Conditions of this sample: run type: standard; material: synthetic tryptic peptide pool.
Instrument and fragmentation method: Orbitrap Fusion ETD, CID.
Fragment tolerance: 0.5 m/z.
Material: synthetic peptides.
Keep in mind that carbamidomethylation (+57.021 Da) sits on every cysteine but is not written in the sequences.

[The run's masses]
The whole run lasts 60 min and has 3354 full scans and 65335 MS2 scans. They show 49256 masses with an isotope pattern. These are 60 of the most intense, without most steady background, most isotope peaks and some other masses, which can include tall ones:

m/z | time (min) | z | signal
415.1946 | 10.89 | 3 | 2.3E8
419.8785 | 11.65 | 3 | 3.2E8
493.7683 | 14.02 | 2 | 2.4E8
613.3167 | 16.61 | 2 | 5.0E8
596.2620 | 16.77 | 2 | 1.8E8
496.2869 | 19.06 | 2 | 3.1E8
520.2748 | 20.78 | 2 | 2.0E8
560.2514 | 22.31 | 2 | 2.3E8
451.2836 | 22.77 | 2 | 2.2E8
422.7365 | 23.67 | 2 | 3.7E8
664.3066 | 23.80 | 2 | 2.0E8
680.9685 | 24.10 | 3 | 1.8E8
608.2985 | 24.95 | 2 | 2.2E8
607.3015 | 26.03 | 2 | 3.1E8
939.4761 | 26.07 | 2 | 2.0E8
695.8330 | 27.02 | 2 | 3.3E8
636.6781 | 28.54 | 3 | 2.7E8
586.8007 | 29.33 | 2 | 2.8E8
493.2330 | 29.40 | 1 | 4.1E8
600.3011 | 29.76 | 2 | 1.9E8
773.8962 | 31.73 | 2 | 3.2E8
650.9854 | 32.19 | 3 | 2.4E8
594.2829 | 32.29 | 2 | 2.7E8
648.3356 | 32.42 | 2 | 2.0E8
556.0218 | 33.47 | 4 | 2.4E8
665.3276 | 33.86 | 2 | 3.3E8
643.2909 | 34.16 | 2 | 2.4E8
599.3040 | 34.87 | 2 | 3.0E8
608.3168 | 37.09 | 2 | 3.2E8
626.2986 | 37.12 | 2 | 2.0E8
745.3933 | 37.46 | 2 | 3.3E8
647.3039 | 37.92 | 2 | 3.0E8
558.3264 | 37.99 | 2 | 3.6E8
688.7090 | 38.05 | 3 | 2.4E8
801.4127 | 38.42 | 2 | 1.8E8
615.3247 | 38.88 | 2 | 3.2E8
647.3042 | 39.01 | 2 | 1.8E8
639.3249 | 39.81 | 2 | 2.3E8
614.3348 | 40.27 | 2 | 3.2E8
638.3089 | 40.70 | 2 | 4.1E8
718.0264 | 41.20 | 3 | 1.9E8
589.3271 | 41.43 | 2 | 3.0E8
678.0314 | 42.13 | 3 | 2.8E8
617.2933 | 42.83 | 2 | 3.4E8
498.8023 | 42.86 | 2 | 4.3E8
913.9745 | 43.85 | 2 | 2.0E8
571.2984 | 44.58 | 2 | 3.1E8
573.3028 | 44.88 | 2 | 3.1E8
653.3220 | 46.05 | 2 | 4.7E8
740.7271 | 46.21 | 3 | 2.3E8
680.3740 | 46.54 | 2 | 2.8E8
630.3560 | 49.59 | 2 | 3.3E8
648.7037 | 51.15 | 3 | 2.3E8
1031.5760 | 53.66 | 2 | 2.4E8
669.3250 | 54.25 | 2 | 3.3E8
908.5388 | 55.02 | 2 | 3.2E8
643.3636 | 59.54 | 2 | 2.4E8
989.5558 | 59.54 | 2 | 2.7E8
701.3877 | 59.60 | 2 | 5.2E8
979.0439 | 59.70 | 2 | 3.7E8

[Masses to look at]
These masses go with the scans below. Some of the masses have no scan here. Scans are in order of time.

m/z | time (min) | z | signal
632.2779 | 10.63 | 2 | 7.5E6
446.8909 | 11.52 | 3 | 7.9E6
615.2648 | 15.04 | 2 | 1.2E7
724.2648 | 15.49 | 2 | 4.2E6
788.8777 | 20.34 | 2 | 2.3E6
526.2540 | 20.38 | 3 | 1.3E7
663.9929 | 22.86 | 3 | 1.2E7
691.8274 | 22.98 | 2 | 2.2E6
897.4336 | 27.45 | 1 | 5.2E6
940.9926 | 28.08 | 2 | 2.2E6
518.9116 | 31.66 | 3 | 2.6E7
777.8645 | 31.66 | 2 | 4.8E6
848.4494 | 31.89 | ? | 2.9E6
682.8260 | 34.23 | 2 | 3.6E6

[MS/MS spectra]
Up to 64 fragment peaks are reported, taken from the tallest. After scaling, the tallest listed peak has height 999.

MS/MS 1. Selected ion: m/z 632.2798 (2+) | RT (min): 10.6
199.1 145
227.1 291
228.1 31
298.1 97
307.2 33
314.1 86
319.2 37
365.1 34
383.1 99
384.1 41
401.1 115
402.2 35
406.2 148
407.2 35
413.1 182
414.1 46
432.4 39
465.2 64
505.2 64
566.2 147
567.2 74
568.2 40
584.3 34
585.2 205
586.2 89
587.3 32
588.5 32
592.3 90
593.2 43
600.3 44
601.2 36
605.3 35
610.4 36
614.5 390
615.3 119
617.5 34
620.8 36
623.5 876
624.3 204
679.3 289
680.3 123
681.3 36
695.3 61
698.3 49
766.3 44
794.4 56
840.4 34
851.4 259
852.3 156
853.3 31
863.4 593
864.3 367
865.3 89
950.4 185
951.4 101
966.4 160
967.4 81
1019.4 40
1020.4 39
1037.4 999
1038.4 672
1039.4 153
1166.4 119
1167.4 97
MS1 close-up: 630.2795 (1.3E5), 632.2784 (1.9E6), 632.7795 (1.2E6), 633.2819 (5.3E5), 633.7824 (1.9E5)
Sequence: PESSPAETSACK
Certainty: very high, 99%
Peaks accounted for: 199.1 is a2 | 227.1 is b2 | 307.2 is y2 | 314.1 is b3 | 383.1 is b4-H2O | 401.1 is b4 | 402.2 is b4 iso1 | 465.2 is y4 | 566.2 is y5 | 623.5 is parent-H2O 2+ | 695.3 is y6 | 698.3 is b7 | 766.3 is y7 | 863.4 is y8 | 864.3 is y8 iso1 | 950.4 is y9 | 951.4 is y9 iso1 | 1019.4 is y10-H2O | 1037.4 is y10 | 1038.4 is y10 iso1 | 1166.4 is y11 | 1167.4 is y11 iso1

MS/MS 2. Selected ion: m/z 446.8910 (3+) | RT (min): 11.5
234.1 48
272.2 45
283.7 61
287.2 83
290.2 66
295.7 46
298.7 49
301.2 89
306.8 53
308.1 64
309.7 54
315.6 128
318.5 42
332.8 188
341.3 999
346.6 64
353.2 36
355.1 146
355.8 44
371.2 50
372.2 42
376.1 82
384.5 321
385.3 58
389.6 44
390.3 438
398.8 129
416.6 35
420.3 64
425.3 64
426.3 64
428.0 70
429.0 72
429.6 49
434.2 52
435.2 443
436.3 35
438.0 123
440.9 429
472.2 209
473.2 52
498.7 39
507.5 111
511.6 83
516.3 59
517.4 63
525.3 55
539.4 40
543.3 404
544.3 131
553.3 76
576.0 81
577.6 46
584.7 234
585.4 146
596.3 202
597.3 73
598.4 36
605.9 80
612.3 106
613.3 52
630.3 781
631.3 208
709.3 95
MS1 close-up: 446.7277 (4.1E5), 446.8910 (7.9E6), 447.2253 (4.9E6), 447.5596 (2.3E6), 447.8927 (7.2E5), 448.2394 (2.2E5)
Sequence: GLHQCLSATHSK
Certainty: very high, 99%
Peaks accounted for: 234.1 is y2 | 290.2 is b3-H2O | 308.1 is b3 | 315.6 is y6 2+ | 353.2 is y3-H2O | 355.1 is b6 2+ | 371.2 is y3 | 390.3 is y10 3+ or b7-NH3 2+ | 398.8 is b7 2+ | 434.2 is b8 2+ | 440.9 is parent-H2O 3+ | 472.2 is y4 | 473.2 is y4 iso1 | 516.3 is y9 2+ | 525.3 is y5-H2O | 543.3 is y5 | 544.3 is y5 iso1 | 576.0 is y10-H2O 2+ | 584.7 is y10 2+ | 596.3 is b5 | 597.3 is b5 iso1 | 612.3 is y6-H2O | 630.3 is y6 | 631.3 is y6 iso1 | 709.3 is b6

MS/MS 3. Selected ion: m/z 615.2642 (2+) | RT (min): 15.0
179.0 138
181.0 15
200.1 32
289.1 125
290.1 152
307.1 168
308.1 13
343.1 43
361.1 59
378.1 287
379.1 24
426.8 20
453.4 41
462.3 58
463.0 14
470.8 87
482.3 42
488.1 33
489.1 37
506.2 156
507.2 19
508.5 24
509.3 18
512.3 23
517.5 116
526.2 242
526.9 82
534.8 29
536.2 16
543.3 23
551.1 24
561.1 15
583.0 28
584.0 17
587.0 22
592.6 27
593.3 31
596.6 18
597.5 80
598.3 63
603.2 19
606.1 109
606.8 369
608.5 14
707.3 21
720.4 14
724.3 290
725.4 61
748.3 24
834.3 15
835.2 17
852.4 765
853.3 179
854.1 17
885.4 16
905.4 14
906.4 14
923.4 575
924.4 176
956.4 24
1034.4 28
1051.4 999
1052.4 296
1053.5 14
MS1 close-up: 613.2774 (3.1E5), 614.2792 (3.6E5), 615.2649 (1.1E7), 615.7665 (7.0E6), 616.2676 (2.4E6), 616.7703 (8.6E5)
Sequence: SGEAHELQAQC
Certainty: very high, 99%
Peaks accounted for: 179.0 is y1 | 289.1 is y2-H2O | 290.1 is y2-NH3 | 307.1 is y2 | 361.1 is y3-NH3 | 378.1 is y3 | 379.1 is y3 iso1 | 482.3 is b5 | 488.1 is y4-H2O | 489.1 is y4-NH3 | 506.2 is y4 | 507.2 is y4 iso1 | 526.2 is b10 2+ | 543.3 is y9 2+ | 593.3 is b6-H2O | 606.1 is parent-H2O 2+ | 707.3 is b7-NH3 | 724.3 is b7 | 725.4 is b7 iso1 | 748.3 is y6 | 852.4 is b8 | 853.3 is b8 iso1 | 923.4 is b9 | 924.4 is b9 iso1 | 956.4 is y8 | 1034.4 is b10-NH3 | 1051.4 is b10 | 1052.4 is b10 iso1

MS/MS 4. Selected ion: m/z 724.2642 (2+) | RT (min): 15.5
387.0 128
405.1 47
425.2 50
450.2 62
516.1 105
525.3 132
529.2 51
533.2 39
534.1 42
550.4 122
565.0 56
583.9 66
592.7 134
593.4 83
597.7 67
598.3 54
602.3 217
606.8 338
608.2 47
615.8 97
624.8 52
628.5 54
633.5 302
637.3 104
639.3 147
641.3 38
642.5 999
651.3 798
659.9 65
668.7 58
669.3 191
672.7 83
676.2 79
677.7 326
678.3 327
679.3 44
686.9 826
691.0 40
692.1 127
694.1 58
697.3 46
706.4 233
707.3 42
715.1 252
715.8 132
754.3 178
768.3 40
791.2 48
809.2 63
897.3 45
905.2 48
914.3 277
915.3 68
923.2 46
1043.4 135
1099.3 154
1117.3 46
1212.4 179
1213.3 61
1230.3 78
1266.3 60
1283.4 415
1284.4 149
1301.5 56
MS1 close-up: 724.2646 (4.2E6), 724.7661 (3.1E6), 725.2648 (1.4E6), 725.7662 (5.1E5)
Sequence: EDCECDNGHLAAG
Certainty: very high, 99%
Peaks accounted for: 387.0 is b3-H2O | 405.1 is b3 | 450.2 is y5-H2O | 516.1 is b4-H2O | 525.3 is y6 | 534.1 is b4 | 593.4 is y11-H2O 2+ | 602.3 is y11 2+ | 615.8 is b10 2+ | 639.3 is y7 | 651.3 is b11 2+ | 676.2 is b5-H2O | 686.9 is b12 2+ | 694.1 is b5 | 715.1 is parent-H2O 2+ | 754.3 is y8 | 791.2 is b6-H2O | 809.2 is b6 | 897.3 is y9-NH3 | 905.2 is b7-H2O | 914.3 is y9 | 915.3 is y9 iso1 | 923.2 is b7 | 1043.4 is y10 | 1099.3 is b9-H2O | 1117.3 is b9 | 1212.4 is b10-H2O | 1230.3 is b10 | 1283.4 is b11-H2O

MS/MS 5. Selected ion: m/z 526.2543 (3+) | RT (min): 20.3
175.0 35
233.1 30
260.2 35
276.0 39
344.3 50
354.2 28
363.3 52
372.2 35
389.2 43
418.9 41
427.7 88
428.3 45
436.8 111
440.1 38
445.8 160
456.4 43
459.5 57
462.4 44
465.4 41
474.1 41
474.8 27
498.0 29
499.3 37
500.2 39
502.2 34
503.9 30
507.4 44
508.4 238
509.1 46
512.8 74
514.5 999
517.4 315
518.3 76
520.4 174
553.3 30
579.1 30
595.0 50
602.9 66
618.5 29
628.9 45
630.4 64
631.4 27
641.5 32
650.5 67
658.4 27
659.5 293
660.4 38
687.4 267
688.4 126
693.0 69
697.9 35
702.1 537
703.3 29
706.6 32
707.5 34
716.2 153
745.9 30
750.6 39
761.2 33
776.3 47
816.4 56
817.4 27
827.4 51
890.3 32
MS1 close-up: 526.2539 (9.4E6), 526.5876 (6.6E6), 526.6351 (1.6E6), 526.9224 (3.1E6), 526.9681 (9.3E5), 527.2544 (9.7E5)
Sequence: SSSSHSSTEGLQELK
Certainty: very high, 99%
Peaks accounted for: 175.0 is b2 | 260.2 is y2 | 389.2 is y3 | 436.8 is b9-H2O 2+ | 445.8 is b9 2+ | 517.4 is y4 | 518.3 is y4 iso1 | 520.4 is parent-H2O 3+ | 630.4 is y5 | 631.4 is y5 iso1 | 659.5 is b13 2+ | 687.4 is y6 | 688.4 is y6 iso1 | 702.1 is y13 2+ | 716.2 is b14 2+ | 761.2 is b8 | 816.4 is y7 | 817.4 is y7 iso1 | 890.3 is b9

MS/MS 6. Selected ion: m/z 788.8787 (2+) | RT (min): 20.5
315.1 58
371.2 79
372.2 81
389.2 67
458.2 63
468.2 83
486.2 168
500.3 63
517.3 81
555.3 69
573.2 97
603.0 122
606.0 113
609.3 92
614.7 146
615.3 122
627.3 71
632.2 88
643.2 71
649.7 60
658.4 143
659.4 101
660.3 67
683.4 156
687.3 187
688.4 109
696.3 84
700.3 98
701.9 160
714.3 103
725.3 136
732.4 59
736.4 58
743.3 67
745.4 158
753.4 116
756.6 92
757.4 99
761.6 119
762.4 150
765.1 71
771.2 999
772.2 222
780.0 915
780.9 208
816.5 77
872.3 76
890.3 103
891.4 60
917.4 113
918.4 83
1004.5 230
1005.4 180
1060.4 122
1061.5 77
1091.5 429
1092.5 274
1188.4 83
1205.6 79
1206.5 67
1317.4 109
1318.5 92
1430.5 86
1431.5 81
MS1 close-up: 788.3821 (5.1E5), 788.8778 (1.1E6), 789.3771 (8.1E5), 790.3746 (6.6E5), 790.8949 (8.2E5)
Same neutral mass as scan 5, in a different charge state and at about the same time. Shared peaks include that scan's b9, y3, y4, y6, y7 and y13 2+.
Sequence: SSSSHSSTEGLQELK
Certainty: very high, 99%
Peaks accounted for: 371.2 is y3-H2O | 372.2 is y3-NH3 | 389.2 is y3 | 458.2 is a5 | 468.2 is b5-H2O | 486.2 is b5 | 500.3 is y4-NH3 | 517.3 is y4 | 555.3 is b6-H2O | 573.2 is b6 | 614.7 is y11 2+ | 632.2 is a7 | 643.2 is b7-NH3 | 658.4 is y12 2+ | 687.3 is y6 | 688.4 is y6 iso1 | 701.9 is y13 2+ | 736.4 is y14-H2O 2+ | 743.3 is b8-H2O | 745.4 is y14 2+ | 780.0 is parent-H2O 2+ | 816.5 is y7 | 872.3 is b9-H2O | 890.3 is b9 | 891.4 is b9 iso1 | 917.4 is y8 | 918.4 is y8 iso1 | 1004.5 is y9 | 1005.4 is y9 iso1 | 1060.4 is b11 | 1061.5 is b11 iso1 | 1091.5 is y10 | 1092.5 is y10 iso1 | 1188.4 is b12 | 1317.4 is b13 | 1318.5 is b13 iso1 | 1430.5 is b14 | 1431.5 is b14 iso1

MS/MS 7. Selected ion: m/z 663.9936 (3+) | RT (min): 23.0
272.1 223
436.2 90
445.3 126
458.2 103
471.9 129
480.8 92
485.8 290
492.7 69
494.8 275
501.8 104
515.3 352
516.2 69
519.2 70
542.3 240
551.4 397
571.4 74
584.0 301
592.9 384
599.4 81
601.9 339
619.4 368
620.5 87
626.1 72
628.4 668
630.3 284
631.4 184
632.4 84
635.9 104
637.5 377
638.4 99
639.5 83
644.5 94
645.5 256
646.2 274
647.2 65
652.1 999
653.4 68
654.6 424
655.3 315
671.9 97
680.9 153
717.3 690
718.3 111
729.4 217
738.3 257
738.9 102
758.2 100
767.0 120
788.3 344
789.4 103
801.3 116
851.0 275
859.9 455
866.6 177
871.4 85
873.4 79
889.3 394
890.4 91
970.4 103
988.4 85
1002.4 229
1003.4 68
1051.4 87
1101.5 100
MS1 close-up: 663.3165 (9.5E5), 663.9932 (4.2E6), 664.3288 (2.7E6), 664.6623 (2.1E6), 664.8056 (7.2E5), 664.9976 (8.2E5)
Sequence: EEATAHHLVLTASDGGEPR
Certainty: very high, 99%
Peaks accounted for: 272.1 is y2 | 445.3 is y9 2+ or b8 2+ | 458.2 is y4 | 485.8 is b9-H2O 2+ | 494.8 is b9 2+ | 501.8 is y10 2+ | 515.3 is y5 | 516.2 is y5 iso1 | 542.3 is b10-H2O 2+ or y11-H2O 2+ | 551.4 is y11 2+ or b10 2+ | 592.9 is b11-H2O 2+ | 601.9 is b11 2+ | 628.4 is b12-H2O 2+ | 630.3 is y6 | 637.5 is b12 2+ | 671.9 is b13-H2O 2+ | 680.9 is b13 2+ | 717.3 is y7 | 718.3 is y7 iso1 | 729.4 is b14-H2O 2+ | 738.3 is b14 2+ | 767.0 is b15 2+ | 788.3 is y8 | 789.4 is y8 iso1 | 851.0 is b17-H2O 2+ | 859.9 is b17 2+ | 866.6 is y17 2+ | 871.4 is b8-H2O or y9-H2O | 889.3 is y9 or b8 | 988.4 is b9 | 1002.4 is y10 | 1003.4 is y10 iso1 | 1101.5 is y11 or b10

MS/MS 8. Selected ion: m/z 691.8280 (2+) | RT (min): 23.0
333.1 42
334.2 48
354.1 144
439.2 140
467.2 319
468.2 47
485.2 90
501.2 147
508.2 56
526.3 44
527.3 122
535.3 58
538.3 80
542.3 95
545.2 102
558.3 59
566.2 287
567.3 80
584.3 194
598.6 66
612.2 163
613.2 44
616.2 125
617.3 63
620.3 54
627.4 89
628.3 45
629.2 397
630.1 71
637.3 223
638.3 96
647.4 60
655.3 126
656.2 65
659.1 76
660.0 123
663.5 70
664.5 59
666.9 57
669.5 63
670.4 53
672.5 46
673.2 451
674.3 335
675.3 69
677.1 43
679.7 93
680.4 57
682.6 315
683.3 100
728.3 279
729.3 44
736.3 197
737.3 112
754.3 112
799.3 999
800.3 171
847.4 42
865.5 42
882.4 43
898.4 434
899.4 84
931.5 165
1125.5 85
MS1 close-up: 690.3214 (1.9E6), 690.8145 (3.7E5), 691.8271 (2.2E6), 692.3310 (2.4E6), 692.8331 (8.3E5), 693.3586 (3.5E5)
Sequence: EQNLVAVQCQGH
Certainty: very high, 99%
Peaks accounted for: 354.1 is b3-H2O | 467.2 is b4-H2O | 485.2 is b4 | 501.2 is y4 | 566.2 is b5-H2O | 584.3 is b5 | 612.2 is y5-NH3 | 613.2 is y5-NH3 iso1 | 627.4 is y11 2+ | 629.2 is y5 | 630.1 is y5 iso1 | 637.3 is b6-H2O | 655.3 is b6 | 656.2 is b6 iso1 | 682.6 is parent-H2O 2+ | 728.3 is y6 | 729.3 is y6 iso1 | 736.3 is b7-H2O | 754.3 is b7 | 799.3 is y7 | 800.3 is y7 iso1 | 865.5 is b8-NH3 | 882.4 is b8 | 898.4 is y8 | 899.4 is y8 iso1 | 1125.5 is y10

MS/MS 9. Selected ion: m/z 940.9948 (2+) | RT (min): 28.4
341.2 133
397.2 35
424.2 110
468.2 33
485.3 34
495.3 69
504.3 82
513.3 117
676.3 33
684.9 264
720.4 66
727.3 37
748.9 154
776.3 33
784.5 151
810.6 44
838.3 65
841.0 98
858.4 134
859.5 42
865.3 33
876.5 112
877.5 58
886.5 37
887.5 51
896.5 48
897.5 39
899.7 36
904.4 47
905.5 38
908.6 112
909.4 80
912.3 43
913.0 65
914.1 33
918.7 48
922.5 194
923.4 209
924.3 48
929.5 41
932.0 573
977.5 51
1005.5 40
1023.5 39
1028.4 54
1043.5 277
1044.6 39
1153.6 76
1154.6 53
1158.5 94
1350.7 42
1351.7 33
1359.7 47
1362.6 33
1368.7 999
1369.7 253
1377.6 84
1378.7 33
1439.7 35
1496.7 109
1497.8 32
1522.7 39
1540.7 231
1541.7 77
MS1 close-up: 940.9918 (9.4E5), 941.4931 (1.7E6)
Sequence: EALAGAPLDNAPKEYPPK
Certainty: very high, 99%
Peaks accounted for: 341.2 is y3 | 424.2 is b5-H2O | 485.3 is a6 | 495.3 is b6-H2O | 504.3 is y4 | 513.3 is b6 | 684.9 is y12 2+ | 720.4 is y13 2+ | 748.9 is y14 2+ | 784.5 is y15 2+ | 838.3 is b9 | 841.0 is y16 2+ | 858.4 is y7 | 859.5 is y7 iso1 | 876.5 is y17 2+ | 929.5 is y8 | 932.0 is parent-H2O 2+ | 1005.5 is b11-H2O | 1023.5 is b11 | 1043.5 is y9 | 1044.6 is y9 iso1 | 1158.5 is y10 | 1350.7 is y12-H2O | 1359.7 is b14-H2O | 1368.7 is y12 | 1369.7 is y12 iso1 | 1377.6 is b14 | 1378.7 is b14 iso1 | 1439.7 is y13 | 1496.7 is y14 | 1497.8 is y14 iso1 | 1522.7 is b15-H2O | 1540.7 is b15 | 1541.7 is b15 iso1

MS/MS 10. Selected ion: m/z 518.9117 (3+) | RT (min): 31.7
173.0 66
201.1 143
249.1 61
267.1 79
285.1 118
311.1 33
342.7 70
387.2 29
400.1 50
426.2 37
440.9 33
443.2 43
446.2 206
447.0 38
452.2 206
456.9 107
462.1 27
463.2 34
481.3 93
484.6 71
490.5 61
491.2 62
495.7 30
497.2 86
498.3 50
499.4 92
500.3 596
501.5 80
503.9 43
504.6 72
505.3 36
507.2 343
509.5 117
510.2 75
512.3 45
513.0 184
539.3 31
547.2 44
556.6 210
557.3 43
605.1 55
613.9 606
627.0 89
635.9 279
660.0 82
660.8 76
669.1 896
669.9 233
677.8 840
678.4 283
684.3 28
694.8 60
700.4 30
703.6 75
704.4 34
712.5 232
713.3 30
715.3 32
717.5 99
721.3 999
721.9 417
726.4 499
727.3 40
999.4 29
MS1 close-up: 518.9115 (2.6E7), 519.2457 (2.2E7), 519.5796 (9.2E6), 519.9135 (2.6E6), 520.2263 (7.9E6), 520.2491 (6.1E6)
Sequence: LSQNLSLDHFDEH
Certainty: very high, 99%
Peaks accounted for: 173.0 is a2 | 201.1 is b2 | 285.1 is y2 | 311.1 is b3-H2O | 426.2 is b4-NH3 | 443.2 is b4 | 452.2 is y11 3+ | 456.9 is y7 2+ | 481.3 is y12 3+ | 500.3 is y8 2+ | 513.0 is parent-H2O 3+ | 539.3 is b5-NH3 | 547.2 is y4 | 556.6 is y9 2+ or b5 | 613.9 is y10 2+ | 627.0 is b11-H2O 2+ | 635.9 is b11 2+ | 677.8 is y11 2+ | 684.3 is y5 | 700.4 is b12 2+ | 712.5 is y12-H2O 2+ | 721.3 is y12 2+ | 999.4 is y8

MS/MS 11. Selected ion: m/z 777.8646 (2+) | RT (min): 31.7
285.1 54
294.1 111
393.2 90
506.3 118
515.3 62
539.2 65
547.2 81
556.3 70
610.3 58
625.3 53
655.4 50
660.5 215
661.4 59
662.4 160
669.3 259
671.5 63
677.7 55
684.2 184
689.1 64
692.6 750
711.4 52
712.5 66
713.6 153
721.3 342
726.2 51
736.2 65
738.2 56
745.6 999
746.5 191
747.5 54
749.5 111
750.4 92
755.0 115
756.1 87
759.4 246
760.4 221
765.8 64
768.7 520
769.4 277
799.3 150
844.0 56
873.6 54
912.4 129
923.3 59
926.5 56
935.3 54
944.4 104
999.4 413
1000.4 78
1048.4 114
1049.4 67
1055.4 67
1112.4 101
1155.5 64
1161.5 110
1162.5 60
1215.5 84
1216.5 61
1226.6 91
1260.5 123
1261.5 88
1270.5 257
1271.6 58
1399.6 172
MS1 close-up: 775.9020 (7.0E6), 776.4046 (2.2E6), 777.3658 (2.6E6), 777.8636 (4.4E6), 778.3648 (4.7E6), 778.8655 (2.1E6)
The same neutral mass as scan 10, at another charge and at about the same time. The peaks in common include scan 10's y2, y4, y5, y8, y11 2+ and y12 2+.
Sequence: LSQNLSLDHFDEH
Certainty: very high, 99%
Peaks accounted for: 285.1 is y2 | 539.2 is b5-NH3 | 547.2 is y4 | 556.3 is b5 | 625.3 is b6-H2O | 677.7 is y11 2+ | 684.2 is y5 | 721.3 is y12 2+ | 768.7 is parent-H2O 2+ | 799.3 is y6 | 912.4 is y7 | 999.4 is y8 | 1000.4 is y8 iso1 | 1112.4 is y9 | 1155.5 is b10 | 1226.6 is y10 | 1270.5 is b11 | 1271.6 is b11 iso1 | 1399.6 is b12

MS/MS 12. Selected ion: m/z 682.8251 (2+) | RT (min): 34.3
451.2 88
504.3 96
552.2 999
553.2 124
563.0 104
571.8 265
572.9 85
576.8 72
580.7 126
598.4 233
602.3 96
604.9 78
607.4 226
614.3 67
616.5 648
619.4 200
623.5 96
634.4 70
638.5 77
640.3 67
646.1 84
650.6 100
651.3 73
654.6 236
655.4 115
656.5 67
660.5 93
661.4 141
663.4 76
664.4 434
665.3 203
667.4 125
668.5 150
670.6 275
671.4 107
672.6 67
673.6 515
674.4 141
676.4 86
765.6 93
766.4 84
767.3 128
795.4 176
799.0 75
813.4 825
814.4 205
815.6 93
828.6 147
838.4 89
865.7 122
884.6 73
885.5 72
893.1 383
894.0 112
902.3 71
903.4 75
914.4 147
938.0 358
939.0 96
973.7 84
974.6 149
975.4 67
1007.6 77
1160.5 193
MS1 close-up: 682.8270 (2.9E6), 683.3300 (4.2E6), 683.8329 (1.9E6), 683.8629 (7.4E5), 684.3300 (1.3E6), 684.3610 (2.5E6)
Sequence: SHLIFSQPSYAD
Certainty: high, 90%
Peaks accounted for: 451.2 is b4 | 552.2 is y5 | 553.2 is y5 iso1 | 598.4 is b5 | 616.5 is b11 2+ | 663.4 is y6-NH3 | 667.4 is b6-H2O | 673.6 is parent-H2O 2+ | 767.3 is y7 | 795.4 is b7-H2O | 813.4 is b7 | 814.4 is b7 iso1 | 914.4 is y8 | 1160.5 is b10

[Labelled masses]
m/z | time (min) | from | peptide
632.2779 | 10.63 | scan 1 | PESSPAETSACK
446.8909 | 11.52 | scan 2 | GLHQCLSATHSK
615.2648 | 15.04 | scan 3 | SGEAHELQAQC
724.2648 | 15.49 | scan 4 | EDCECDNGHLAAG
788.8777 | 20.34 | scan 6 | SSSSHSSTEGLQELK
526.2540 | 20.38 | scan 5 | SSSSHSSTEGLQELK
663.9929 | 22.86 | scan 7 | EEATAHHLVLTASDGGEPR
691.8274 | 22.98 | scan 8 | EQNLVAVQCQGH
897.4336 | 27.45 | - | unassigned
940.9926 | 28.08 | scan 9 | EALAGAPLDNAPKEYPPK
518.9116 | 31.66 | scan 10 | LSQNLSLDHFDEH
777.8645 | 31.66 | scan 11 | LSQNLSLDHFDEH
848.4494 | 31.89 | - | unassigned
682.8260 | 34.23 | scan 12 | SHLIFSQPSYAD